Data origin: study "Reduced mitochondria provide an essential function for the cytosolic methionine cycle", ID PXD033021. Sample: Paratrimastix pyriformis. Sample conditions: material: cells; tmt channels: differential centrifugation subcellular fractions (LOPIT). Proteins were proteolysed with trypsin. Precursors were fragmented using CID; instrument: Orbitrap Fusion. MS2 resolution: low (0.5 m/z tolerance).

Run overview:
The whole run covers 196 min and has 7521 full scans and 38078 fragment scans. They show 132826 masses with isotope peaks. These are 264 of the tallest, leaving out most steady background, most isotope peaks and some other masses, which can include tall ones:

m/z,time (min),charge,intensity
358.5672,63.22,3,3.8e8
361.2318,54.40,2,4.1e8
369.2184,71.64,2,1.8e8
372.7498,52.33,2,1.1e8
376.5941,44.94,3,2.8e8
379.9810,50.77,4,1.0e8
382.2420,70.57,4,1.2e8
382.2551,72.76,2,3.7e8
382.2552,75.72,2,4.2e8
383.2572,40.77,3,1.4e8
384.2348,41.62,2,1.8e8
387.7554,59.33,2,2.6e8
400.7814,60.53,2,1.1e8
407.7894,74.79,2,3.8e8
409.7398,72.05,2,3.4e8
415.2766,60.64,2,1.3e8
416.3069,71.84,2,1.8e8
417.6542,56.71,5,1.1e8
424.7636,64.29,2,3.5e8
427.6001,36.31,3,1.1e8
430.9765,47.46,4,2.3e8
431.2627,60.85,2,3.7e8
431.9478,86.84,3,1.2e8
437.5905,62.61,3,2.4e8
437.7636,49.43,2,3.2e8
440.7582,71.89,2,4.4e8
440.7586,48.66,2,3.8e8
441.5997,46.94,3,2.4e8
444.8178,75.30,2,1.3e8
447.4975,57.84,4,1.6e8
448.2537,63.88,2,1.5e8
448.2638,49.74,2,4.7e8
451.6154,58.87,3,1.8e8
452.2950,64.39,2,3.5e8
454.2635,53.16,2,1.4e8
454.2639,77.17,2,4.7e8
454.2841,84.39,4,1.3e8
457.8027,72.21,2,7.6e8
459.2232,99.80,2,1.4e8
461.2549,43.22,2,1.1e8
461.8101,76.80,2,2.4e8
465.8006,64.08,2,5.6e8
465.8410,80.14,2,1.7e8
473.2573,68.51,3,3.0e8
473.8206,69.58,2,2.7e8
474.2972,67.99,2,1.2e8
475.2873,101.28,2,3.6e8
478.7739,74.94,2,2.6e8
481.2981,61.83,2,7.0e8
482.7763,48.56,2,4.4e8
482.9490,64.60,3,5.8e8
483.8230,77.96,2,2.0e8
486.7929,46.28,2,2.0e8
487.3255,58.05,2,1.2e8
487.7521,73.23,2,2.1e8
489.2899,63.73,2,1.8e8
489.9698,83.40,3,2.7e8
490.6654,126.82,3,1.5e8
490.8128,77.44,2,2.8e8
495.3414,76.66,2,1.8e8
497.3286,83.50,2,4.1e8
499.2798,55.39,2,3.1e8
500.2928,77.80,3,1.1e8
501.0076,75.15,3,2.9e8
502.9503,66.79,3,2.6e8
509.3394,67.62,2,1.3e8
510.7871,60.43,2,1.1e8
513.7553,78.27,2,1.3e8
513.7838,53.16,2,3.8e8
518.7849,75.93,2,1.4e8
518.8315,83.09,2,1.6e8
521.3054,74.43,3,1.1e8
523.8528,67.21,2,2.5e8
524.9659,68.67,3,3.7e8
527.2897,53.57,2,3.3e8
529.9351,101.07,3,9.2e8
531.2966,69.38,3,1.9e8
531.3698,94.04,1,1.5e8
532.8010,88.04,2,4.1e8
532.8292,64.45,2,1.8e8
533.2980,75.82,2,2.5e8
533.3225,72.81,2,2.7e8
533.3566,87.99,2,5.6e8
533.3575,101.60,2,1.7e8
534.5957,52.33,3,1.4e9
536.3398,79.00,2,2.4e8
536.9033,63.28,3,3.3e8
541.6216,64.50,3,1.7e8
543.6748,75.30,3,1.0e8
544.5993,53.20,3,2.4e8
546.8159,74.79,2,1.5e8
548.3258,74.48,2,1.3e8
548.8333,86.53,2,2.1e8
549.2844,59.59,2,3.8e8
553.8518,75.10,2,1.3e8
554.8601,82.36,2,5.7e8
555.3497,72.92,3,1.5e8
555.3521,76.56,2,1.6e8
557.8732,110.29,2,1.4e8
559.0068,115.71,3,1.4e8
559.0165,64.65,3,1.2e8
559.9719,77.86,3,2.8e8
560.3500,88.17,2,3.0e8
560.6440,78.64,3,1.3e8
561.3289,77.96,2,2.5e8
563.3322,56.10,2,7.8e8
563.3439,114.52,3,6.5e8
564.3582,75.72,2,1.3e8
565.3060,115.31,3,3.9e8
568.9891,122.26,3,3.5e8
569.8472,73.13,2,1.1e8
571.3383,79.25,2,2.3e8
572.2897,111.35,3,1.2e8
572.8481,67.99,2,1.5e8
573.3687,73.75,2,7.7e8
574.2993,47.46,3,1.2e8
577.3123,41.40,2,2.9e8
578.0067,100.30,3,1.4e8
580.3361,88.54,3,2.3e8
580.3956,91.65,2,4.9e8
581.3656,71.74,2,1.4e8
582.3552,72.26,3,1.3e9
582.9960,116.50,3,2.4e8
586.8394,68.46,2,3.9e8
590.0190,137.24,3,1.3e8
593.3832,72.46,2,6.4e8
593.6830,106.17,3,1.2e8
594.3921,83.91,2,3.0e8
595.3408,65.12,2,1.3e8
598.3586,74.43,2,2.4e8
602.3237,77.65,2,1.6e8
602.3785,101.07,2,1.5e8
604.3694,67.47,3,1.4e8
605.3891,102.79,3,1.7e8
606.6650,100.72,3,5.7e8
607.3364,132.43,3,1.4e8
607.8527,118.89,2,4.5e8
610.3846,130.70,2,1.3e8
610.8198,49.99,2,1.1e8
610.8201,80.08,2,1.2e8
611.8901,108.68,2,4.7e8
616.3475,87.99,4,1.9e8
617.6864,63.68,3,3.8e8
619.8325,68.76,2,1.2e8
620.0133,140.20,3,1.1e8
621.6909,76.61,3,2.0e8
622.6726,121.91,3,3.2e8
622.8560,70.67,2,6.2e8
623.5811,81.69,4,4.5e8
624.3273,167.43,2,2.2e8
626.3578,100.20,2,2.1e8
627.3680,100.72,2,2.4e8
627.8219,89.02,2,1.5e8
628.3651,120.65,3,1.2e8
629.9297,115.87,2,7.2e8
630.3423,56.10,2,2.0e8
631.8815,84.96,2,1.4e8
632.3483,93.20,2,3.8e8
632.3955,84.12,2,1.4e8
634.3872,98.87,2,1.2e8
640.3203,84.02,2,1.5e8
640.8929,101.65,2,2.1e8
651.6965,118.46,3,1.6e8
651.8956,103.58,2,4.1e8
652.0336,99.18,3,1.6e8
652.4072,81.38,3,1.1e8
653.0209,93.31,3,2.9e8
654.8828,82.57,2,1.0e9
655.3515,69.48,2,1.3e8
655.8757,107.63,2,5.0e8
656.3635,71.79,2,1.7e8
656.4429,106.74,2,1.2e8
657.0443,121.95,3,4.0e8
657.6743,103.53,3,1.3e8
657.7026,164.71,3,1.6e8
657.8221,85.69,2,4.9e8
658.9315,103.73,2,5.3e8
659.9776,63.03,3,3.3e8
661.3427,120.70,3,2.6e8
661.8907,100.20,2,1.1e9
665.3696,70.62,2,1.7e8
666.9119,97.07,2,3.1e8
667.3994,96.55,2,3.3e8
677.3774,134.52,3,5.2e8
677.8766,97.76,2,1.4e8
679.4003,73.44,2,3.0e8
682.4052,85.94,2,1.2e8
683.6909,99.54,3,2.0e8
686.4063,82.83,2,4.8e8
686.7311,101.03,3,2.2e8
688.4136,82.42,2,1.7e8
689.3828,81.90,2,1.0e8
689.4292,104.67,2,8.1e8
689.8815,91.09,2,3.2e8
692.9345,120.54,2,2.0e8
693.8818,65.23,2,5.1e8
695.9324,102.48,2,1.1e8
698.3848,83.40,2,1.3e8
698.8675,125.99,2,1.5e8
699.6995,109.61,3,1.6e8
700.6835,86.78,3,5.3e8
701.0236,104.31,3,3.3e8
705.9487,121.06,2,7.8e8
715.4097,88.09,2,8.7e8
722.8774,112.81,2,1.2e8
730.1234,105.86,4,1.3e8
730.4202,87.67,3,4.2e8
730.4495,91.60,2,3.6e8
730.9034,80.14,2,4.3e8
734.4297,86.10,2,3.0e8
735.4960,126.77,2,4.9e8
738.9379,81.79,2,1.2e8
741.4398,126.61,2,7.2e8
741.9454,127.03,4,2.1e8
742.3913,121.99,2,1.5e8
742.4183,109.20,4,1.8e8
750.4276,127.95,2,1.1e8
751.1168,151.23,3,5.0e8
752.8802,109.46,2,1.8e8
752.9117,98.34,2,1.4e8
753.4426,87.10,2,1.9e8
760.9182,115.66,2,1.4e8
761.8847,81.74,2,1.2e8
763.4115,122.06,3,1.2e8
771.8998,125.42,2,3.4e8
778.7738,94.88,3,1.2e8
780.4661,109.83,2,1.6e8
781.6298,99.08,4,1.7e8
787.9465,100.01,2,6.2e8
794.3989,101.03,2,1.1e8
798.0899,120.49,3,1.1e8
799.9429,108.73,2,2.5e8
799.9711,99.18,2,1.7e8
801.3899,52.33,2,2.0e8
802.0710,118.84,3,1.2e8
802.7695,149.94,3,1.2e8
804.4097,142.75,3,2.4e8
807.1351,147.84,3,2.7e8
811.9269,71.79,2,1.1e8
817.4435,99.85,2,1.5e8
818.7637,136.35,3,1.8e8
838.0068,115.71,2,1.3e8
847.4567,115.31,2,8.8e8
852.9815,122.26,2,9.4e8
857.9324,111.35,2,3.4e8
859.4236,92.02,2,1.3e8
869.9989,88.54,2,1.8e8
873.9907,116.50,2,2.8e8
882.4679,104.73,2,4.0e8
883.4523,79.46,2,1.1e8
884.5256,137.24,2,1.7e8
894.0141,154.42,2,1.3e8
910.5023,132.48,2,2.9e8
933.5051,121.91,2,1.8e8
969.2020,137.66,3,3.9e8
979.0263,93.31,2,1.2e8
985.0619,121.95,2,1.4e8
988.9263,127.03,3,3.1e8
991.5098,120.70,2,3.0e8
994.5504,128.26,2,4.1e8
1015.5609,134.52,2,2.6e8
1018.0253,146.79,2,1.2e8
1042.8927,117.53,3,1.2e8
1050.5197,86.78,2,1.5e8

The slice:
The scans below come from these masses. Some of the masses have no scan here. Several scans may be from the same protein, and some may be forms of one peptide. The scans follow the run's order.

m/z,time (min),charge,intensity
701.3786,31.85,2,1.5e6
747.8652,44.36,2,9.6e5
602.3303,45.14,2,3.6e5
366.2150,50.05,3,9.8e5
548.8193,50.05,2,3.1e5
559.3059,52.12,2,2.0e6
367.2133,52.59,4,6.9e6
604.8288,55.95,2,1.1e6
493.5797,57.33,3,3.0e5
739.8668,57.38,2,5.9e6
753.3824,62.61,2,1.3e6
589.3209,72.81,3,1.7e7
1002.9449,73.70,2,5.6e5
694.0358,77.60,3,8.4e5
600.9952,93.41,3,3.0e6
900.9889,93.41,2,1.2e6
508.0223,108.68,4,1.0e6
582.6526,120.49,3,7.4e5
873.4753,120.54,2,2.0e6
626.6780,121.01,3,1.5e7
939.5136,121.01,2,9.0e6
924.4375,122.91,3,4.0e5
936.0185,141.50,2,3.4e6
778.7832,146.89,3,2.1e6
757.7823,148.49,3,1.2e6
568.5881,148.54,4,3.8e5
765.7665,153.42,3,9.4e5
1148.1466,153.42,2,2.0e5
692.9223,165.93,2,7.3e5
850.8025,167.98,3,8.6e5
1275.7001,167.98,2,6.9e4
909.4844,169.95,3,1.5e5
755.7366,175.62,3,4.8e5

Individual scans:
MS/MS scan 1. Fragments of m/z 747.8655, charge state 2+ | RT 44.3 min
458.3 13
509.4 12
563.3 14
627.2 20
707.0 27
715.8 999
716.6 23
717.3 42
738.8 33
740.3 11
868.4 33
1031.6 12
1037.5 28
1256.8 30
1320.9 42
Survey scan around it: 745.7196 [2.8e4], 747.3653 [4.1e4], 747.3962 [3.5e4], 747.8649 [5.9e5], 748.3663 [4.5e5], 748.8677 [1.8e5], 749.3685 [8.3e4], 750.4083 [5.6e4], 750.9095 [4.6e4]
Marked peaks: 458.3 = y4, 868.4 = y8, 1031.6 = y9 +Y, 627.2 = b3 +(tmt)-SM(ox)Y, 1037.5 = b7, 738.8 = precursor-H2O^2
Putative IDs:
1. (tmt)-SM(ox)YPQNAPADR	0.90

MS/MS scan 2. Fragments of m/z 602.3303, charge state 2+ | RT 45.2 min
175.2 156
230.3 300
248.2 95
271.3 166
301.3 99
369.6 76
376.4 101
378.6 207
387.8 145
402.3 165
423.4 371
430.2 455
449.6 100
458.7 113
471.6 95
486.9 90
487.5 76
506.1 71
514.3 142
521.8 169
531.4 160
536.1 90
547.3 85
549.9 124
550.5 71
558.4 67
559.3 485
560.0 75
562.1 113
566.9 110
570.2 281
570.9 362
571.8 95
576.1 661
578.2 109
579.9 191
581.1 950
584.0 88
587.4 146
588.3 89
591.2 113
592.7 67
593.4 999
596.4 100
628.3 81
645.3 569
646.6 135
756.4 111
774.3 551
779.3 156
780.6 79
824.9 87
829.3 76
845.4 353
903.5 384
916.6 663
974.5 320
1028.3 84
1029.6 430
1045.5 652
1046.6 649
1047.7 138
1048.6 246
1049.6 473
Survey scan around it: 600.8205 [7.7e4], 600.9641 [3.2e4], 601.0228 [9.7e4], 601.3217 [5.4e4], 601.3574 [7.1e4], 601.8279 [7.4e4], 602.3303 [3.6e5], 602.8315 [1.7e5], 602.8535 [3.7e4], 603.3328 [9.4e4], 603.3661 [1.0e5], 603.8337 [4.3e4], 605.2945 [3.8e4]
Marked peaks: 175.2 = y1 +R, 558.4 = y5, 645.3 = y6 +S, 387.8 = y7^2 +E, 903.5 = y8 +E, 301.3 = b1 +(tmt)-A, 559.3 = b3 +EE, 845.4 = b6 +SQA, 916.6 = b7 +A, 1029.6 = b8 +L, 402.3 = a2, 531.4 = a3, 430.2 = y4 or b2, 628.3 = b4-H2O or y6-NH3, 756.4 = b5-H2O or y7-H2O, 774.3 = y7 or b5, 593.4 = precursor-H2O^2
Putative IDs:
1. (tmt)-AEESQAALR	0.99

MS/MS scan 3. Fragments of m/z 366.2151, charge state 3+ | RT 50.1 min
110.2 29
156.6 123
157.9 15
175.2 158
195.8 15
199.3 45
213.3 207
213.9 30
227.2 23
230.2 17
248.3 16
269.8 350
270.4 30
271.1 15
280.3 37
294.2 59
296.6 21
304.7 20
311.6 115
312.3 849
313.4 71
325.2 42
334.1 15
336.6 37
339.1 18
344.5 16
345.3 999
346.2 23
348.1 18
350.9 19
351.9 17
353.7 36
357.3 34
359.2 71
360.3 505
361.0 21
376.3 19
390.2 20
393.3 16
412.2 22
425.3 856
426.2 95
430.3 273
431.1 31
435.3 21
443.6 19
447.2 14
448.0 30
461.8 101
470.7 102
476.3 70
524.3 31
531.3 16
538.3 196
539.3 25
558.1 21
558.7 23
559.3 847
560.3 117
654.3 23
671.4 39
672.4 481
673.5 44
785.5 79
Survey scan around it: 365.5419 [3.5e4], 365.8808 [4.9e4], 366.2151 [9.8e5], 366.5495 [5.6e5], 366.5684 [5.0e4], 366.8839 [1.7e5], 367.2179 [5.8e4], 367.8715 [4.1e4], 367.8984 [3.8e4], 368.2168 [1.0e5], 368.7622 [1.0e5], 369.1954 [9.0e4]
Marked peaks: 175.2 = y1 +R, 312.3 = y2 +H, 156.6 = y2^2, 425.3 = y3 +L, 213.3 = y3^2, 538.3 = y4 +L, 269.8 = y4^2, 359.2 = b1 +(tmt)-E, 430.3 = b2 +A, 559.3 = b3 +E, 672.4 = b4 +L, 785.5 = b5 +L, 461.8 = b6^2 +H, 294.2 = y2-H2O, 412.2 = b2-H2O, 360.3 = precursor-H2O^3, 110.2 = imm. H, 426.2 = y3+i, 431.1 = b2+i, 539.3 = y4+i, 560.3 = b3+i, 673.5 = b4+i
Putative IDs:
1. (tmt)-EAELLHR	0.99

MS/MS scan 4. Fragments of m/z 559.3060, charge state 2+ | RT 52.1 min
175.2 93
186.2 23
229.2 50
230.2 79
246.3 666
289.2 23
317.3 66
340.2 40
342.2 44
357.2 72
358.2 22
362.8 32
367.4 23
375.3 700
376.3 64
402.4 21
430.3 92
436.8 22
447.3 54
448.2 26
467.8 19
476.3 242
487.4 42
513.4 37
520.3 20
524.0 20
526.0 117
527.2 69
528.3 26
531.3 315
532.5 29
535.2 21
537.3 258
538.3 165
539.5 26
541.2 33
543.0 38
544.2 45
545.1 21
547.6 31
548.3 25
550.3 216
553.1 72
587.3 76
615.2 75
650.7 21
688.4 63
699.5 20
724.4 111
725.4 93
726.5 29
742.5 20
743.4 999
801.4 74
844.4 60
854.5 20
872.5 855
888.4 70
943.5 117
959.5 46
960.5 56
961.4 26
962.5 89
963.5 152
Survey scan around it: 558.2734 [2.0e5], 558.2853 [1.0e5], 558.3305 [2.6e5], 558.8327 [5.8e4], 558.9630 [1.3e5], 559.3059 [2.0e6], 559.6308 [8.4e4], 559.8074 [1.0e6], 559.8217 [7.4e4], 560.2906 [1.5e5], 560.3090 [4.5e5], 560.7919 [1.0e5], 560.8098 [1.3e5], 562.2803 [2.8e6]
Marked peaks: 175.2 = y1 +R, 246.3 = y2 +A, 375.3 = y3 +E, 587.3 = y5 +PD, 688.4 = y6 +T, 801.4 = y7 +L, 317.3 = b1 +(tmt)-S, 430.3 = b2 +L, 531.3 = b3 +T, 743.4 = b5 +PD, 872.5 = b6 +E, 943.5 = b7 +A, 229.2 = y2-NH3, 357.2 = y3-H2O, 513.4 = b3-H2O, 854.5 = b6-H2O, 289.2 = a1, 402.4 = a2, 844.4 = a6, 550.3 = precursor-H2O^2, 376.3 = y3+i, 532.5 = b3+i
Putative IDs:
1. (tmt)-SLTPDEAR	0.75
2. another sequence or form	0.25

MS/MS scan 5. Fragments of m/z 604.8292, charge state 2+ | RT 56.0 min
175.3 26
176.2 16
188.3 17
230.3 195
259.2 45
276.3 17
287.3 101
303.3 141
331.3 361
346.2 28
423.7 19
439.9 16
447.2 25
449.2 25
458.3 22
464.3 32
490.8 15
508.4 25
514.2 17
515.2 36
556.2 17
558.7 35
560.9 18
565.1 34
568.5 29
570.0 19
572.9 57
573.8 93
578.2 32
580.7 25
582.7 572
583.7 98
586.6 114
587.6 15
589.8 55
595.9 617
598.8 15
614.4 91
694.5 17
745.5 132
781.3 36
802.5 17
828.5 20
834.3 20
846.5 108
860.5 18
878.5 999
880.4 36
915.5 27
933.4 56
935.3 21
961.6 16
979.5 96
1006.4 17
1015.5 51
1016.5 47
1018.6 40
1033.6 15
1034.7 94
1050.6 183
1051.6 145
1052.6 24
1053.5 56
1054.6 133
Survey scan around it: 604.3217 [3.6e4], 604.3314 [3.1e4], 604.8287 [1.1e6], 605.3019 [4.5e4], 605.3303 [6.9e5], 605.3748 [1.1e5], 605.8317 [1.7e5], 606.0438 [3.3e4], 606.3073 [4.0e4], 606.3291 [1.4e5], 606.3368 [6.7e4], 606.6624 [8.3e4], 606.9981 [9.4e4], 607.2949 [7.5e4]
Marked peaks: 175.3 = y1 +R, 464.3 = y4 +TST, 781.3 = y7 +SVM, 878.5 = y8 +P, 331.3 = b1 +(tmt)-T, 515.2 = b3 +PS, 614.4 = b4 +V, 745.5 = b5 +M, 846.5 = b6 +T, 933.4 = b7 +S, 1034.7 = b8 +T, 259.2 = y2-NH3, 346.2 = y3-NH3, 447.2 = y4-NH3, 578.2 = y5-NH3, 860.5 = y8-H2O, 828.5 = b6-H2O, 915.5 = b7-H2O, 303.3 = a1, 595.9 = precursor-H2O^2
Putative IDs:
1. (tmt)-TPSVMTSTR	0.99

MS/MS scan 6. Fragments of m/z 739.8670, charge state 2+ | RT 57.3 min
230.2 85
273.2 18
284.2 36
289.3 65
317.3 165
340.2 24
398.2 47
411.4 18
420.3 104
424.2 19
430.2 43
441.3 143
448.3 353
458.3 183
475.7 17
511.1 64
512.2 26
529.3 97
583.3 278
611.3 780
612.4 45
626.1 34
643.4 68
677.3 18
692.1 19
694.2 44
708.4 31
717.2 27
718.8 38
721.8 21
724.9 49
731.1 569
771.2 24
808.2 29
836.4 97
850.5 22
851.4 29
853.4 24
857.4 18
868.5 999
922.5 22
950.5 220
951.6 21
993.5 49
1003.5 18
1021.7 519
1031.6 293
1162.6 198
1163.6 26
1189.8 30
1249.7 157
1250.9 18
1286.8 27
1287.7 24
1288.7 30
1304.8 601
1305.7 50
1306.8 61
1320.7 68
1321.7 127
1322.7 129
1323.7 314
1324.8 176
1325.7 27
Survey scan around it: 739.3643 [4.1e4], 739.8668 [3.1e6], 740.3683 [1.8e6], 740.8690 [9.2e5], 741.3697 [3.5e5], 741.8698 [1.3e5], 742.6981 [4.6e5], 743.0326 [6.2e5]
Against scan 1, this peptide measures about 16.00 Da lighter. Shared peaks include that scan's y4, y8 and y9. Moved by the same mass: that scan's b3 to 611.3, b7 to 1021.7.
Marked peaks: 458.3 = y4, 529.3 = y5 +A, 643.4 = y6 +N, 771.2 = y7 +Q, 868.5 = y8 +P, 1031.6 = y9 +Y, 1162.6 = y10 +M, 317.3 = b1 +(tmt)-S, 448.3 = b2 +M, 611.3 = b3 +Y, 708.4 = b4 +P, 836.4 = b5 +Q, 950.5 = b6 +N, 1021.7 = b7 +A, 1189.8 = b9 +PA, 1304.8 = b10 +D, 441.3 = y4-NH3, 850.5 = y8-H2O, 851.4 = y8-NH3, 430.2 = b2-H2O, 1003.5 = b7-H2O, 1286.8 = b10-H2O, 289.3 = a1, 420.3 = a2, 583.3 = a3, 922.5 = a6, 993.5 = a7, 731.1 = precursor-H2O^2, 612.4 = b3+i, 951.6 = b6+i, 1163.6 = y10+i, 1305.7 = b10+i
Putative IDs:
1. (tmt)-SMYPQNAPADR	0.99

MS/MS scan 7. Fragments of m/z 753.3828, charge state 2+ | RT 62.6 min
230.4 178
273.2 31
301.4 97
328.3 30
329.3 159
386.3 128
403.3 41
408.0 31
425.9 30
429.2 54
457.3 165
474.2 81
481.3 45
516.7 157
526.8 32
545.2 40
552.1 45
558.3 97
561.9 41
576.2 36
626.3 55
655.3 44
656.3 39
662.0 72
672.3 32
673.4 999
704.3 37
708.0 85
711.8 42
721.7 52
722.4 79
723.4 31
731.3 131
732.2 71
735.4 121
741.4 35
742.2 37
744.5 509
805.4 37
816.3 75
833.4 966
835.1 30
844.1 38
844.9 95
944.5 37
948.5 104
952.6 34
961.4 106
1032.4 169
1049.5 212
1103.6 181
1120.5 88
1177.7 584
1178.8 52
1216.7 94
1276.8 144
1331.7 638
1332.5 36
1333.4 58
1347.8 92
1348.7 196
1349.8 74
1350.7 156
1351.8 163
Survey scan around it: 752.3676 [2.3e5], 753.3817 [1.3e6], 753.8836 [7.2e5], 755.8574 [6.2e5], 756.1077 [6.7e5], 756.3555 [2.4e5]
Marked peaks: 403.3 = y3 +LDR, 474.2 = y4 +A, 545.2 = y5 +A, 833.4 = y7 +C(cam)Q, 948.5 = y8 +D, 1049.5 = y9 +T, 1120.5 = y10 +A, 1177.7 = y11 +G, 329.3 = b1 +(tmt)-V, 386.3 = b2 +G, 457.3 = b3 +A, 558.3 = b4 +T, 961.4 = b7 +DC(cam)Q, 1103.6 = b9 +AA, 1216.7 = b10 +L, 1331.7 = b11 +D, 273.2 = y2-NH3, 944.5 = b7-NH3, 301.4 = a1, 429.2 = a3, 805.4 = a6, 673.4 = y6 or b5, 1032.4 = b8 or y9-NH3, 744.5 = precursor-H2O^2, 1178.8 = y11+i
Putative IDs:
1. (tmt)-VGATDC(cam)QAALDR	0.99

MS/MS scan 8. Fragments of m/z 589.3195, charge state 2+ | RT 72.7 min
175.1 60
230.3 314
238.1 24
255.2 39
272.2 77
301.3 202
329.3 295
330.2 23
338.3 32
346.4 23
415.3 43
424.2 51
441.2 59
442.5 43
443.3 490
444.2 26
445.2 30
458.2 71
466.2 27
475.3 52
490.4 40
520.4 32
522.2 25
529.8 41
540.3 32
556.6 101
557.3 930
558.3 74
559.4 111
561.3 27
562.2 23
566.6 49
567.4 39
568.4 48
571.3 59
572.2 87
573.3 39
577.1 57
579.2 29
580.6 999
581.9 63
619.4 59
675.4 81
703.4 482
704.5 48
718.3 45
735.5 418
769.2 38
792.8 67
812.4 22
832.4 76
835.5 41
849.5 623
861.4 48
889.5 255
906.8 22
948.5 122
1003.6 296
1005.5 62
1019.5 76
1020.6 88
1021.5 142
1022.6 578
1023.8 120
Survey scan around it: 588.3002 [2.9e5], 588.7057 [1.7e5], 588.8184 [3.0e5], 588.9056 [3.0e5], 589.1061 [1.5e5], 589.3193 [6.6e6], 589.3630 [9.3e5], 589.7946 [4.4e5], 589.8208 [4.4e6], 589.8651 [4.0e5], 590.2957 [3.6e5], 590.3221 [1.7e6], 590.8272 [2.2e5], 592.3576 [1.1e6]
Marked peaks: 175.1 = y1 +R, 475.3 = y3 +WN, 735.5 = y5 +PY, 849.5 = y6 +N, 329.3 = b1 +(tmt)-V, 443.3 = b2 +N, 703.4 = b4 +PY, 889.5 = b5 +W, 1003.6 = b6 +N, 272.2 = y2-NH3, 458.2 = y3-NH3, 718.3 = y5-NH3, 832.4 = y6-NH3, 301.3 = a1, 415.3 = a2, 580.6 = precursor-H2O^2, 444.2 = b2+i, 704.5 = b4+i
Putative IDs:
1. (tmt)-VNPYWNR	0.99

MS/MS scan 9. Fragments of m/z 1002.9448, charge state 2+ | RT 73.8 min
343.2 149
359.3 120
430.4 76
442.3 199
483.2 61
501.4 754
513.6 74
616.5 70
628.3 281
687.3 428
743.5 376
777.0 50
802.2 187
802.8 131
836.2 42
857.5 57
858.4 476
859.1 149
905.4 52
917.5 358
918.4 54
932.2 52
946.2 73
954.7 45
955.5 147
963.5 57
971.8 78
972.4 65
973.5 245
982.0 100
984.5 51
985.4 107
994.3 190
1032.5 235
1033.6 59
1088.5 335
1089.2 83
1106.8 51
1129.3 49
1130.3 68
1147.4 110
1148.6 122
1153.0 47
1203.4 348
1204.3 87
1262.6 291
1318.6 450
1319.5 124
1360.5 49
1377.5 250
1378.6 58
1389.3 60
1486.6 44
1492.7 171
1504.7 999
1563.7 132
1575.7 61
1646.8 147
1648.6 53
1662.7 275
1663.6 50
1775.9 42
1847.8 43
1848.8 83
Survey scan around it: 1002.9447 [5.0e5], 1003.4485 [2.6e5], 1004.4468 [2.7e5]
Marked peaks: 359.3 = y3 +PSR, 430.4 = y4 +A, 501.4 = y5 +A, 616.5 = y6 +D, 687.3 = y7 +A, 802.2 = y8 +D, 917.5 = y9 +D, 1032.5 = y10 +D, 1147.4 = y11 +D, 1262.6 = y12 +D, 1377.5 = y13 +D, 1492.7 = y14 +D, 1563.7 = y15 +A, 1662.7 = y16 +V, 343.2 = b1 +(tmt)-I, 442.3 = b2 +V, 513.6 = b3 +A, 628.3 = b4 +D, 743.5 = b5 +D, 858.4 = b6 +D, 973.5 = b7 +D, 1088.5 = b8 +D, 1203.4 = b9 +D, 1318.6 = b10 +D, 1504.7 = b12 +AD, 1575.7 = b13 +A, 1646.8 = b14 +A, 483.2 = y5-H2O, 1129.3 = y11-H2O, 1130.3 = y11-NH3, 1360.5 = y13-NH3, 955.5 = b7-H2O, 1486.6 = b12-H2O, 994.3 = precursor-H2O^2, 918.4 = y9+i, 1033.6 = y10+i, 1204.3 = b9+i, 1319.5 = b10+i, 1378.6 = y13+i, 1663.6 = y16+i
Putative IDs:
1. (tmt)-IVADDDDDDDADAAPSR	0.99

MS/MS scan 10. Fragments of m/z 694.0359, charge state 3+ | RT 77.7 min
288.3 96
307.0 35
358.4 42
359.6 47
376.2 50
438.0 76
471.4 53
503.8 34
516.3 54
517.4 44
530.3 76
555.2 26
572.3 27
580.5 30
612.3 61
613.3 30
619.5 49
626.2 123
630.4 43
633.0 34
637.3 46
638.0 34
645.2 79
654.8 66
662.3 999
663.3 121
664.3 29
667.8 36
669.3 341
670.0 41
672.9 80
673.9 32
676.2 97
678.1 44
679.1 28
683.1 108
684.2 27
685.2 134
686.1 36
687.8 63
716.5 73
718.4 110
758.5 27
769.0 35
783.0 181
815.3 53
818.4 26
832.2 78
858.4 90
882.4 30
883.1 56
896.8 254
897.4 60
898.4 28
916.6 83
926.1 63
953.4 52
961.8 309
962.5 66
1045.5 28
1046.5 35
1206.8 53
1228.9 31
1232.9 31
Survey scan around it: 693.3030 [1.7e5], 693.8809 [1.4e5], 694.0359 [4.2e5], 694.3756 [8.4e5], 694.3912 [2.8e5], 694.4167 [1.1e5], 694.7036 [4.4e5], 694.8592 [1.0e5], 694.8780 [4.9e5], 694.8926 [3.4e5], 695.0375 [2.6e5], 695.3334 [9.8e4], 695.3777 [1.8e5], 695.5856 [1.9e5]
Marked peaks: 288.3 = y2 +LR, 516.3 = y4 +VE, 716.5 = y6 +AE, 1046.5 = y9 +GC(cam)L, 626.2 = b7^2, 683.1 = b8^2 +L, 718.4 = b9^2 +A, 783.0 = b10^2 +E, 896.8 = b12^2 +VE
Putative IDs:
1. (tmt)-SK(tmt)AEC(cam)GC(cam)LAEVELR	0.99

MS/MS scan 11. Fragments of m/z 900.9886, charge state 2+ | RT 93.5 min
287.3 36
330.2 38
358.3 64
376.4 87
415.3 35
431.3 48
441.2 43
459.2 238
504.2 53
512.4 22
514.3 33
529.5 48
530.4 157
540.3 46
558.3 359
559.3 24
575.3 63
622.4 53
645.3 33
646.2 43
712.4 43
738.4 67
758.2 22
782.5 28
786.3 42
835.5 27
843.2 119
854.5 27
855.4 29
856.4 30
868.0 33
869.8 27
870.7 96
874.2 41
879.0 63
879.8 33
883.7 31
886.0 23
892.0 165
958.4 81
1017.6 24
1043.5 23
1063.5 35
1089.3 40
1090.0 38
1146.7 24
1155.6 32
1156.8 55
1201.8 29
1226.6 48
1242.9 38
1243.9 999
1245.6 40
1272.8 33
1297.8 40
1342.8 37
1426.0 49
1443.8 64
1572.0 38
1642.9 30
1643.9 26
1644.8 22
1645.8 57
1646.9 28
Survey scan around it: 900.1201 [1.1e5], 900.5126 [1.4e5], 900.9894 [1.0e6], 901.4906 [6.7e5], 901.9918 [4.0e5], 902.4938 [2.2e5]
Marked peaks: 376.4 = y1 +K(tmt), 504.2 = y2 +Q, 575.3 = y3 +A, 738.4 = y4 +Y, 958.4 = y6 +GY, 1146.7 = y8 +GM, 1243.9 = y9 +P, 622.4 = y9^2, 1342.8 = y10 +V, 1443.8 = y11 +T, 287.3 = b1 +(tmt)-G, 459.2 = b3 +AT, 558.3 = b4 +V, 712.4 = b6 +PG, 843.2 = b7 +M, 1063.5 = b9 +GY, 1297.8 = b11 +YA, 441.2 = b3-H2O, 540.3 = b4-H2O, 330.2 = a2, 431.3 = a3, 530.4 = a4, 892.0 = precursor-H2O^2, 559.3 = b4+i
Putative IDs:
1. (tmt)-GATVPGMGYYAQK(tmt)	0.99

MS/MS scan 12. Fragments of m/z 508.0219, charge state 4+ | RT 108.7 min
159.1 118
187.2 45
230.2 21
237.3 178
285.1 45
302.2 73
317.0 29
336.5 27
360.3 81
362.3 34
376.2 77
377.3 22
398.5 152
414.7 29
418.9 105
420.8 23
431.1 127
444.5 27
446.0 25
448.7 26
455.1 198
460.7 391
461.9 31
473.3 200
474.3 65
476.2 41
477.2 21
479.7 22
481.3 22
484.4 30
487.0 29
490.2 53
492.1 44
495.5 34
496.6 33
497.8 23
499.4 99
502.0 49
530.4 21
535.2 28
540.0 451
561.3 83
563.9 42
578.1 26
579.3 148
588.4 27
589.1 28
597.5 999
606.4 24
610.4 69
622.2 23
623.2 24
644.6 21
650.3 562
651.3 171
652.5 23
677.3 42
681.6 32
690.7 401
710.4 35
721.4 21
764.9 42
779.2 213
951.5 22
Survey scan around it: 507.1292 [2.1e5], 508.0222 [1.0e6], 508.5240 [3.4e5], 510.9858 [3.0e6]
Marked peaks: 376.2 = y1 +K(tmt), 473.3 = y2 +P, 237.3 = y2^2, 610.4 = y3 +H, 431.1 = y5^2 +HL, 540.0 = y7^2 +AF, 360.3 = y7^3, 597.5 = y8^2 +D, 398.5 = y8^3, 690.7 = y9^2 +W, 460.7 = y9^3, 579.3 = b3 +(tmt)-FDS, 650.3 = b4 +A, 418.9 = b5^2 +W, 951.5 = b6 +D, 476.2 = b6^2, 710.4 = b10^2, 779.2 = b11^2 +H, 561.3 = b3-H2O, 159.1 = imm. W, 474.3 = y2+i, 651.3 = b4+i
Putative IDs:
1. (tmt)-FDSAWDAFHLHPK(tmt)	0.99

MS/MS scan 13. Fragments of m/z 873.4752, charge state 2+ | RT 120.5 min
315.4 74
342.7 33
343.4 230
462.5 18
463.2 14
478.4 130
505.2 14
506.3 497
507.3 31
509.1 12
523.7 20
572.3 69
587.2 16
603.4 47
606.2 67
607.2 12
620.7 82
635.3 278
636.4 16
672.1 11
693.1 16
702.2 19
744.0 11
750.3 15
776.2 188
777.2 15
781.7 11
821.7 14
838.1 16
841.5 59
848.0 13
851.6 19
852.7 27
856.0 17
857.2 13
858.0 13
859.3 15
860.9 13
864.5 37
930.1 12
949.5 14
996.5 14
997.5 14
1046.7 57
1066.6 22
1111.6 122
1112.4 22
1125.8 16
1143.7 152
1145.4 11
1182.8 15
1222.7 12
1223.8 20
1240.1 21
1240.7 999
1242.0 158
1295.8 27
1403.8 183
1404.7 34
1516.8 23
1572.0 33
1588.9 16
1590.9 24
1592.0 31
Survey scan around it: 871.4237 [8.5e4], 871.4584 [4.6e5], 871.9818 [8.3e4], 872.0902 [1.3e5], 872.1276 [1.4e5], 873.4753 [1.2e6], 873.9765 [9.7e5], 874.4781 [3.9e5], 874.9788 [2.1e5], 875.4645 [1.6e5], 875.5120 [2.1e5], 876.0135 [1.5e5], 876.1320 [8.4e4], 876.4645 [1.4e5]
Marked peaks: 635.3 = y5, 1046.7 = y9, 1143.7 = y10 +P, 572.3 = y10^2, 1240.7 = y11 +P, 620.7 = y11^2, 1403.8 = y12 +Y, 343.4 = b1 +(tmt)-L, 506.3 = b2 +Y, 603.4 = b3 +P, 1111.6 = b8, 1295.8 = b10 +AI, 1572.0 = b12 +FE, 1223.8 = y11-NH3, 315.4 = a1, 478.4 = a2, 864.5 = precursor-H2O^2, 507.3 = b2+i, 636.4 = y5+i, 1112.4 = b8+i, 1404.7 = y12+i
Putative IDs:
1. (tmt)-LYPPPQADAIFER	0.99

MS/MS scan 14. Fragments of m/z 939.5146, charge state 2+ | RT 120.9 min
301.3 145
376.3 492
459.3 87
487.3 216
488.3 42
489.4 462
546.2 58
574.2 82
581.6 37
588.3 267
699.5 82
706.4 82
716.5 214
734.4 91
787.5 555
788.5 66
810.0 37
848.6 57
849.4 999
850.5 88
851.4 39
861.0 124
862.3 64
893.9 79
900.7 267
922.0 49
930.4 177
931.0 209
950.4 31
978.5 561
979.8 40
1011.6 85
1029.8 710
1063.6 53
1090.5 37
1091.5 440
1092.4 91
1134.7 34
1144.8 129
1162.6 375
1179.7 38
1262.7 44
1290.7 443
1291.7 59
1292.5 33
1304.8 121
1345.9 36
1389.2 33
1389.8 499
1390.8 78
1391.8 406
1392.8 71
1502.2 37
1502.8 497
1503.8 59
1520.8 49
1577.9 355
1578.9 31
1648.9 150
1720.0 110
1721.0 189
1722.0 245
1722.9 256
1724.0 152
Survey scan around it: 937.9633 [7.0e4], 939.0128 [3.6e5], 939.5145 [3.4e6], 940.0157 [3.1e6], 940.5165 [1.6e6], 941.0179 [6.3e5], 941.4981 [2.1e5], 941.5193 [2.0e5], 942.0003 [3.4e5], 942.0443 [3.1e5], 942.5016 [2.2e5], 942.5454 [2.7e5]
Marked peaks: 376.3 = y1 +K(tmt), 489.4 = y2 +I, 588.3 = y3 +V, 787.5 = y5 +AQ, 900.7 = y6 +I, 1029.8 = y7 +E, 1144.8 = y8 +D, 1304.8 = y9 +C(cam), 1391.8 = y10 +S, 1577.9 = y11 +W, 301.3 = b1 +(tmt)-A, 487.3 = b2 +W, 574.2 = b3 +S, 734.4 = b4 +C(cam), 849.4 = b5 +D, 978.5 = b6 +E, 1091.5 = b7 +I, 1162.6 = b8 +A, 1290.7 = b9 +Q, 1389.8 = b10 +V, 1502.8 = b11 +I, 699.5 = y4-NH3, 1011.6 = y7-H2O, 459.3 = a2, 546.2 = a3, 706.4 = a4, 950.4 = a6, 1063.6 = a7, 1134.7 = a8, 1262.7 = a9, 716.5 = y4 or b4-H2O, 930.4 = precursor-H2O^2, 488.3 = b2+i, 788.5 = y5+i, 850.5 = b5+i, 1092.4 = b7+i, 1291.7 = b9+i, 1390.8 = b10+i, 1392.8 = y10+i, 1503.8 = b11+i, 1578.9 = y11+i
Putative IDs:
1. (tmt)-AWSC(cam)DEIAQVIK(tmt)	0.99

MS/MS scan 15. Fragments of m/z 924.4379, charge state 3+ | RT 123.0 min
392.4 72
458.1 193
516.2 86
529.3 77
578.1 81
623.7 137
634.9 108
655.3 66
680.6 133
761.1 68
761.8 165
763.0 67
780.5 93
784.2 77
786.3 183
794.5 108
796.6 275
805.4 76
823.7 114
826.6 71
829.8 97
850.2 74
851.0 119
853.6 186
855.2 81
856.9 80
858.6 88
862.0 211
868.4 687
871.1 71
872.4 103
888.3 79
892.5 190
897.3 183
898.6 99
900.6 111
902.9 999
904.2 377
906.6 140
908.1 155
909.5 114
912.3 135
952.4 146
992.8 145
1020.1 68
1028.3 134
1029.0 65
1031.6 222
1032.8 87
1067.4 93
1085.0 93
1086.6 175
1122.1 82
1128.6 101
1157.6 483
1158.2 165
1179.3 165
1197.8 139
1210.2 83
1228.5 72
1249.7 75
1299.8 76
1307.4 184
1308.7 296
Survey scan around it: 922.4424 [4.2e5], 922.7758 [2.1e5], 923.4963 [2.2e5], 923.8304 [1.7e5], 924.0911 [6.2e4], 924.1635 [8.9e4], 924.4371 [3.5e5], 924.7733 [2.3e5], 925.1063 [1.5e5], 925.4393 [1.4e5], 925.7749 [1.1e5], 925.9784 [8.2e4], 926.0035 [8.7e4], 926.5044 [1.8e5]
Marked peaks: 458.1 = y4, 529.3 = y5 +A, 868.4 = y8 +PQN, 1031.6 = y9 +Y, 1249.7 = y11 +SM, 872.4 = b6, 1086.6 = b8 +TI, 761.8 = b11^2 +C(cam)IY, 805.4 = b12^2 +S, 871.1 = b13^2 +M, 952.4 = b14^2 +Y, 1122.1 = b17^2 +PQN, 1157.6 = b18^2 +A, 1228.5 = b9-H2O, 796.6 = b12-H2O^2, 862.0 = b13-H2O^2, 1032.8 = y9+i
Putative IDs:
1. (tmt)-VNN(deam)AQDTIC(cam)IYSMYPQNAPADR	0.30
2. (tmt)-VN(deam)NAQDTIC(cam)IYSMYPQNAPADR	0.30
3. (tmt)-VNNAQ(deam)DTIC(cam)IYSMYPQNAPADR	0.20
4. another sequence or form	0.20

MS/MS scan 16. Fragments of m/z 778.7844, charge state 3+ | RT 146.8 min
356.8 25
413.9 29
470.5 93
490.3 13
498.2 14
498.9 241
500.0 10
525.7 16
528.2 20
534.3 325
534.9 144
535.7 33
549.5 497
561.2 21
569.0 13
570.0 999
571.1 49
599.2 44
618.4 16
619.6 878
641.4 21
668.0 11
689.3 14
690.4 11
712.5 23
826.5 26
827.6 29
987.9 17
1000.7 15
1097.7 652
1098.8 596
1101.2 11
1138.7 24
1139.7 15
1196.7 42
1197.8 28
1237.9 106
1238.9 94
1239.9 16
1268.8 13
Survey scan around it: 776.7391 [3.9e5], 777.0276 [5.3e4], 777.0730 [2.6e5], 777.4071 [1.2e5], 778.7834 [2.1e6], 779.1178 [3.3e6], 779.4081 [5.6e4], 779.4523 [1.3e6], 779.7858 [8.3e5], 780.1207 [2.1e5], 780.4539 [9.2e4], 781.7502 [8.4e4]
Marked peaks: 1097.7 = y11, 549.5 = y11^2, 1196.7 = y12 +V, 599.2 = y12^2, 641.4 = b5, 712.5 = b6 +A, 356.8 = b6^2, 826.5 = b7 +N, 413.9 = b7^2, 470.5 = b8^2 +L, 498.9 = b9^2 +G, 534.3 = b10^2 +A, 1138.7 = b11 +A, 570.0 = b11^2, 1237.9 = b12 +V, 619.6 = b12^2, 1139.7 = b11+i, 1197.8 = y12+i, 1238.9 = b12+i
Putative IDs:
1. (tmt)-AGAVLANLGAAVPPTLSAGLADR	0.90

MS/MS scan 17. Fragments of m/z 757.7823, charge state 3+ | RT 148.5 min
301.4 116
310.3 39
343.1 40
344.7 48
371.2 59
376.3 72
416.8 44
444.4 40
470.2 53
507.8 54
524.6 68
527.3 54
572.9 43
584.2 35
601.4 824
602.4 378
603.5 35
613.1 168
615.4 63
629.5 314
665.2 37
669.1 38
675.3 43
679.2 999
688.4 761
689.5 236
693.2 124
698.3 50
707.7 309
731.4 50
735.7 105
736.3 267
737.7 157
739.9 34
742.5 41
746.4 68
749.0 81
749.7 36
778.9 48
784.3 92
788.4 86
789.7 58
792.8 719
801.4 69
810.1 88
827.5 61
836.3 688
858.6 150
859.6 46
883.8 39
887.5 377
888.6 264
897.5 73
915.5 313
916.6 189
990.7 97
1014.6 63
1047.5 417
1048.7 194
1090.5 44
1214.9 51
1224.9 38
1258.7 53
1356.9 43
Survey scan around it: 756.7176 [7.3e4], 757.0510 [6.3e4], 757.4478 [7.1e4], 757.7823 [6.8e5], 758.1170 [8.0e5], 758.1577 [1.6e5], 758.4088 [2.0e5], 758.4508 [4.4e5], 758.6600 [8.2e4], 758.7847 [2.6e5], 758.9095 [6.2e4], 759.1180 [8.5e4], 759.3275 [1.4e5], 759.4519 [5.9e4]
Marked peaks: 376.3 = y1 +K(tmt), 601.4 = y3 +PQ, 301.4 = y3^2, 688.4 = y4 +S, 344.7 = y4^2, 801.4 = y5 +I, 858.6 = y6 +G, 915.5 = y7 +G, 1014.6 = y8 +V, 507.8 = y8^2, 613.1 = y10^2 +PI, 693.2 = y11^2 +C(cam), 742.5 = y12^2 +V, 675.3 = b4, 788.4 = b5 +L, 887.5 = b6 +V, 1047.5 = b7 +C(cam), 572.9 = b8^2 +P, 629.5 = b9^2 +I, 1356.9 = b10 +V, 679.2 = b10^2, 707.7 = b11^2 +G, 736.3 = b12^2 +G, 792.8 = b13^2 +I, 836.3 = b14^2 +S, 897.5 = y7-H2O, 602.4 = y3+i, 689.5 = y4+i, 859.6 = y6+i, 888.6 = b6+i, 916.6 = y7+i, 1048.7 = b7+i
Putative IDs:
1. (tmt)-FANILVC(cam)PIVGGISPQK(tmt)	0.99

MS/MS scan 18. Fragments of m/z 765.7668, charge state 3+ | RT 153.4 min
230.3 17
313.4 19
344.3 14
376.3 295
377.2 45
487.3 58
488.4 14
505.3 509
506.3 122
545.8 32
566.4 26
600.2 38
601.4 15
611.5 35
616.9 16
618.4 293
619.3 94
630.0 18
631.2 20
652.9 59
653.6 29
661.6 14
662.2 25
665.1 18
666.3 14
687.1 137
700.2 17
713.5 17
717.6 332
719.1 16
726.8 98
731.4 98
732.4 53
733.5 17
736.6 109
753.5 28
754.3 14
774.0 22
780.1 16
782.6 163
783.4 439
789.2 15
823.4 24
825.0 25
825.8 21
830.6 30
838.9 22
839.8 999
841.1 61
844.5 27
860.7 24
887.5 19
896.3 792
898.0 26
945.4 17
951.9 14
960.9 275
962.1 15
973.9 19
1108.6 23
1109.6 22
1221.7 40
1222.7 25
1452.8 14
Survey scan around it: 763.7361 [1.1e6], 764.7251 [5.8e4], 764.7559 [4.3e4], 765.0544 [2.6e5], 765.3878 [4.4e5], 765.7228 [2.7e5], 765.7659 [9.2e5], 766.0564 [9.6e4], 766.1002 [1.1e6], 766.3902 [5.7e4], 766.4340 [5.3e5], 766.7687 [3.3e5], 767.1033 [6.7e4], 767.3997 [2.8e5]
Marked peaks: 376.3 = y1 +K(tmt), 505.3 = y2 +E, 618.4 = y3 +L, 731.4 = y4 +L, 844.5 = y5 +L, 898.0 = y14^2, 1108.6 = b9, 1221.7 = b10 +L, 611.5 = b10^2, 726.8 = b12^2 +TE, 782.6 = b13^2 +L, 839.8 = b14^2 +L, 896.3 = b15^2 +L, 960.9 = b16^2 +E, 860.7 = y13-H2O^2, 545.8 = b9-H2O^2, 652.9 = b11-H2O^2, 717.6 = b12-H2O^2, 774.0 = b13-H2O^2, 377.2 = y1+i, 506.3 = y2+i, 619.3 = y3+i, 732.4 = y4+i, 1222.7 = b10+i
Putative IDs:
1. (tmt)-GITGQDGSYLTELLLEK(tmt)	0.99

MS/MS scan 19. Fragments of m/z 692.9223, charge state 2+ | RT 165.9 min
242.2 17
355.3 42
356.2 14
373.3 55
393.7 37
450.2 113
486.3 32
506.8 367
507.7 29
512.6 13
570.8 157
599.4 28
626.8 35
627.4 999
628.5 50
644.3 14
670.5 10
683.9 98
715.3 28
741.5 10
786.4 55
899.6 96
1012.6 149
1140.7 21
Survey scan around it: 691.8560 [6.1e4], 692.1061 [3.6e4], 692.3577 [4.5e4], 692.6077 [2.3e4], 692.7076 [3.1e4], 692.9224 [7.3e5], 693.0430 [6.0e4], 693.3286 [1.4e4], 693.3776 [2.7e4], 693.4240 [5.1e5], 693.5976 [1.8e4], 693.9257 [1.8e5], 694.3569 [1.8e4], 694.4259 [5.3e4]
Marked peaks: 486.3 = y4, 599.4 = y5 +L, 670.5 = y6 +A, 741.5 = y7 +A, 644.3 = b6, 715.3 = b7 +A, 786.4 = b8 +A, 899.6 = b9 +L, 1012.6 = b10 +I, 1140.7 = b11 +Q, 355.3 = y3-H2O, 683.9 = precursor-H2O^2
Putative IDs:
1. (tmt)-GGGATAAALIQLL	0.99

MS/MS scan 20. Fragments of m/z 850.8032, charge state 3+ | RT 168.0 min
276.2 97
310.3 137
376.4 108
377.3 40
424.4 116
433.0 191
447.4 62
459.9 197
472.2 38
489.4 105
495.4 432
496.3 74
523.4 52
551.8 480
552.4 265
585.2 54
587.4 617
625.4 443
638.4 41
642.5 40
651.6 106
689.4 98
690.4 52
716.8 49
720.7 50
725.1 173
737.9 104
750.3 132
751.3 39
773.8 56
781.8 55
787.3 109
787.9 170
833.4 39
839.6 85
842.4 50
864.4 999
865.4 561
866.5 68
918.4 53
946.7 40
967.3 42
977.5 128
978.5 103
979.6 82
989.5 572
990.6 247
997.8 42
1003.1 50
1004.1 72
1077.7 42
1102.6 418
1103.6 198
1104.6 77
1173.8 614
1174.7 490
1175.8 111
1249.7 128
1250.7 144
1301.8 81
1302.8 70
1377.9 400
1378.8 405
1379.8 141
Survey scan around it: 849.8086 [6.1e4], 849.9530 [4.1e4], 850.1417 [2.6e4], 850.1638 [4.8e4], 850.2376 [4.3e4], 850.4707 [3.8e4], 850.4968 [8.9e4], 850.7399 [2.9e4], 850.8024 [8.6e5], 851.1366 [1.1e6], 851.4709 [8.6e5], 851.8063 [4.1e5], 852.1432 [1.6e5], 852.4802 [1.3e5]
Marked peaks: 376.4 = y1 +K(tmt), 523.4 = y2 +F, 638.4 = y3 +D, 864.4 = y5 +PE, 433.0 = y5^2, 977.5 = y6 +L, 489.4 = y6^2, 1173.8 = y8 +PV, 587.4 = y8^2, 1301.8 = y9 +Q, 651.6 = y9^2, 725.1 = y10^2 +F, 781.8 = y11^2 +I, 472.2 = b2 +(tmt)-EL, 750.3 = b4 +YD, 918.4 = b6 +PA, 459.9 = b6^2, 989.5 = b7 +A, 495.4 = b7^2, 1102.6 = b8 +I, 551.8 = b8^2, 1249.7 = b9 +F, 625.4 = b9^2, 1377.9 = b10 +Q, 689.4 = b10^2, 737.9 = b11^2 +P, 787.3 = b12^2 +V, 642.5 = y9-H2O^2, 751.3 = b4+i, 865.4 = y5+i, 990.6 = b7+i, 1103.6 = b8+i, 1174.7 = y8+i, 1302.8 = y9+i, 1378.8 = b10+i
Putative IDs:
1. (tmt)-ELYDPAAIFQPVLPEDFK(tmt)	0.99

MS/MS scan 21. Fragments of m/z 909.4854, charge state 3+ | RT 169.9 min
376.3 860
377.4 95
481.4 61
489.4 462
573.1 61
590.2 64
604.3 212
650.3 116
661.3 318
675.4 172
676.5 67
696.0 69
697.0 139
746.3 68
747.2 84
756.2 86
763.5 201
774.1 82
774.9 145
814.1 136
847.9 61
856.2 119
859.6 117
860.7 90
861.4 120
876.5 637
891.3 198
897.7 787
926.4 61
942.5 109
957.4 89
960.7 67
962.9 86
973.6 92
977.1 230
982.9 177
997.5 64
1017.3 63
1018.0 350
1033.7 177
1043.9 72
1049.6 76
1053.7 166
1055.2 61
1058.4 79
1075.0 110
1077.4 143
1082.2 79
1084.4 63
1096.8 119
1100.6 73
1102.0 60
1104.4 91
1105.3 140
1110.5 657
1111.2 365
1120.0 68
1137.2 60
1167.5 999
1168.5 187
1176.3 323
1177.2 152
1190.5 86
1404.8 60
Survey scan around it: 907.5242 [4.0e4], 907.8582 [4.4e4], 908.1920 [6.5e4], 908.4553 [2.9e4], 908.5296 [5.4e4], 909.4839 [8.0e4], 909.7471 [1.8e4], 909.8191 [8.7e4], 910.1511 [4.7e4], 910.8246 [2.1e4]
Marked peaks: 376.3 = y1 +K(tmt), 489.4 = y2 +I, 661.3 = y4 +TA, 960.7 = y6 +WI, 982.9 = y15^2, 650.3 = b4, 763.5 = b5 +I, 876.5 = b6 +L, 973.6 = b7 +P, 977.1 = b15^2, 1033.7 = b16^2 +I, 1120.0 = b18^2 +TA, 1176.3 = b19^2 +I, 1075.0 = b17-H2O^2, 1110.5 = b18-H2O^2, 377.4 = y1+i
Putative IDs:
1. (tmt)-GDTFILPYN(deam)VDGDEWITAIK(tmt)	0.65
2. another sequence or form	0.35

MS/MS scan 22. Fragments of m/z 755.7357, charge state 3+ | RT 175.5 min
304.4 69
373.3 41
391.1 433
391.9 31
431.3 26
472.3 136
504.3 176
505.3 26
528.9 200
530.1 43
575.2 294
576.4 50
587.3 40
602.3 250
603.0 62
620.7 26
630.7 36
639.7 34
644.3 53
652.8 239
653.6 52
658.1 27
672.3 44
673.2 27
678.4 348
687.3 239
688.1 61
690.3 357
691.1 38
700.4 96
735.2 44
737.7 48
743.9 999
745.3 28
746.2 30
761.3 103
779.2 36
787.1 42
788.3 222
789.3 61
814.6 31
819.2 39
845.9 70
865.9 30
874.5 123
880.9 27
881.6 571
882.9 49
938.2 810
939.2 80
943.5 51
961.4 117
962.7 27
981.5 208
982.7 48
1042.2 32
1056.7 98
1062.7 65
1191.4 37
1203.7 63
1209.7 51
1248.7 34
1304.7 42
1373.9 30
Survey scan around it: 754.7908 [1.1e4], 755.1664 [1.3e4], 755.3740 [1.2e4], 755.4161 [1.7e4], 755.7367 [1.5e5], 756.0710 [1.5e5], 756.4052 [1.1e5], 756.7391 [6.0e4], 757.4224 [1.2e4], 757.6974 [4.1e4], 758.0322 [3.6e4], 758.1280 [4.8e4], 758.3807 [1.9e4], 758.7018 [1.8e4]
Marked peaks: 391.1 = y3 +SER, 504.3 = y4 +I, 575.2 = y5 +A, 690.3 = y6 +D, 761.3 = y7 +A, 874.5 = y8 +I, 961.4 = y9 +S, 1062.7 = y10 +T, 1209.7 = y11 +F, 431.3 = b2 +(tmt)-SN, 587.3 = b4 +VG, 700.4 = b5 +I, 814.6 = b6 +N, 943.5 = b7 +E, 1056.7 = b8 +L, 528.9 = b8^2, 1203.7 = b9 +F, 602.3 = b9^2, 1304.7 = b10 +T, 788.3 = b13^2 +SIA, 845.9 = b14^2 +D, 881.6 = b15^2 +A, 938.2 = b16^2 +I, 981.5 = b17^2 +S, 687.3 = b11-H2O^2, 743.9 = b12-H2O^2, 472.3 = y9-H2O^2 or b7^2, 652.8 = b10^2 or y12-H2O^2, 391.9 = y3+i, 505.3 = y4+i, 576.4 = y5+i, 691.1 = y6+i
Putative IDs:
1. (tmt)-SNVGINELFTSIADAISER	0.99

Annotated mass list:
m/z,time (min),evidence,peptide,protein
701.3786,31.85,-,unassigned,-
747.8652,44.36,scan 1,(tmt)-SM(ox)YPQNAPADR,YbjN domain-containing protein (A0ABQ8UUJ3)
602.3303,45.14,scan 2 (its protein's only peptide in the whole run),(tmt)-AEESQAALR,Uncharacterized protein (A0ABQ8USX0) (rests on one peptide)
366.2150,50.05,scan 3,(tmt)-EAELLHR,EamA family transporter (A0ABQ8US32)
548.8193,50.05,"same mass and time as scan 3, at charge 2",(tmt)-EAELLHR,EamA family transporter (A0ABQ8US32)
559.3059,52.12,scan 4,(tmt)-SLTPDEAR (uncertain),-
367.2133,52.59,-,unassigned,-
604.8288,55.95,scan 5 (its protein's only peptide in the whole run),(tmt)-TPSVMTSTR,EamA domain-containing protein (A0ABQ8ULK6) (rests on one peptide)
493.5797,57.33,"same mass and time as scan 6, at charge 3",(tmt)-SMYPQNAPADR,YbjN domain-containing protein (A0ABQ8UUJ3)
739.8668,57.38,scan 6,(tmt)-SMYPQNAPADR,YbjN domain-containing protein (A0ABQ8UUJ3)
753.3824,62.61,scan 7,(tmt)-VGATDC(cam)QAALDR,EamA family transporter (A0ABQ8US32)
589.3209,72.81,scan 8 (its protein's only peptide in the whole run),(tmt)-VNPYWNR,Proteasome subunit beta (A0ABQ8UJX6) (rests on one peptide)
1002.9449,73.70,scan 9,(tmt)-IVADDDDDDDADAAPSR,Sister chromatid cohesion protein PDS5 B-B (A0ABQ8UVB2)
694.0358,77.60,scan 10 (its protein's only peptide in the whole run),(tmt)-SK(tmt)AEC(cam)GC(cam)LAEVELR,Translocase of outer mitochondrial membrane 40 (A0ABQ8URW3) (rests on one peptide)
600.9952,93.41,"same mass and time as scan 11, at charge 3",(tmt)-GATVPGMGYYAQK(tmt),Sister chromatid cohesion protein PDS5 B-B (A0ABQ8UVB2)
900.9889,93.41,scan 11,(tmt)-GATVPGMGYYAQK(tmt),Sister chromatid cohesion protein PDS5 B-B (A0ABQ8UVB2)
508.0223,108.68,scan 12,(tmt)-FDSAWDAFHLHPK(tmt),ATP-dependent RNA helicase (A0ABQ8UAC5)
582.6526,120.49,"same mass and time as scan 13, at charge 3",(tmt)-LYPPPQADAIFER,Sister chromatid cohesion protein PDS5 B-B (A0ABQ8UVB2)
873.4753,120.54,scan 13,(tmt)-LYPPPQADAIFER,Sister chromatid cohesion protein PDS5 B-B (A0ABQ8UVB2)
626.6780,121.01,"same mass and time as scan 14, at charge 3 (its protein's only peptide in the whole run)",(tmt)-AWSC(cam)DEIAQVIK(tmt),Spore coat protein (A0ABQ8UNJ7) (rests on one peptide)
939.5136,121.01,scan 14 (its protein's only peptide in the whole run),(tmt)-AWSC(cam)DEIAQVIK(tmt),Spore coat protein (A0ABQ8UNJ7) (rests on one peptide)
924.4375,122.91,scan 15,(tmt)-VNN(deam)AQDTIC(cam)IYSMYPQNAPADR (site uncertain),YbjN domain-containing protein (A0ABQ8UUJ3)
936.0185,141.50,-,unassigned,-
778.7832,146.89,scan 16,(tmt)-AGAVLANLGAAVPPTLSAGLADR,Sister chromatid cohesion protein PDS5 B-B (A0ABQ8UVB2)
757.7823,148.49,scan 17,(tmt)-FANILVC(cam)PIVGGISPQK(tmt),ATP-dependent RNA helicase (A0ABQ8UAC5)
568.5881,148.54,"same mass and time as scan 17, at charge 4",(tmt)-FANILVC(cam)PIVGGISPQK(tmt),ATP-dependent RNA helicase (A0ABQ8UAC5)
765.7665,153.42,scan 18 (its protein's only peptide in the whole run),(tmt)-GITGQDGSYLTELLLEK(tmt),"GDP-mannose 4,6-dehydratase (A0ABQ8US38) (rests on one peptide)"
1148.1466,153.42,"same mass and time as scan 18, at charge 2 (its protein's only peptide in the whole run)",(tmt)-GITGQDGSYLTELLLEK(tmt),"GDP-mannose 4,6-dehydratase (A0ABQ8US38) (rests on one peptide)"
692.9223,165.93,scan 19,(tmt)-GGGATAAALIQLL,YbjN domain-containing protein (A0ABQ8UUJ3)
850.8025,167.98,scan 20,(tmt)-ELYDPAAIFQPVLPEDFK(tmt),Sister chromatid cohesion protein PDS5 B-B (A0ABQ8UVB2)
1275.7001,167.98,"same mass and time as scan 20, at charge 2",(tmt)-ELYDPAAIFQPVLPEDFK(tmt),Sister chromatid cohesion protein PDS5 B-B (A0ABQ8UVB2)
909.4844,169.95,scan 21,(tmt)-GDTFILPYN(deam)VDGDEWITAIK(tmt) (uncertain),"YbjN domain-containing protein (A0ABQ8UUJ3), if the peptide is right"
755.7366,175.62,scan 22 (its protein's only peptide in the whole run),(tmt)-SNVGINELFTSIADAISER,Ras-related protein Rab-5A (A0ABQ8UTA4) (rests on one peptide)

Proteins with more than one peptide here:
- Scans 1, 6, 15 and 19: 3 peptides of YbjN domain-containing protein (PAPYR_1983, A0ABQ8UUJ3). These scans cover residues 49-70 and 154-166 of its 170 residues. Scan 21 may belong here too.
- Scans 3 and 7: 2 peptides of EamA family transporter (PAPYR_3150, A0ABQ8US32). These scans cover residues 482-488 and 1520-1531 of its 3245 residues.
- Scans 9, 11, 13, 16 and 20: 5 peptides of Sister chromatid cohesion protein PDS5 B-B (PAPYR_274, A0ABQ8UVB2). These scans cover residues 799-811, 1121-1143, 1166-1178, 1584-1601 and 1870-1886 of its 1947 residues.
- Scans 12 and 17: 2 peptides of ATP-dependent RNA helicase (PAPYR_8558, A0ABQ8UAC5). These scans cover residues 13-25 and 355-371 of its 697 residues.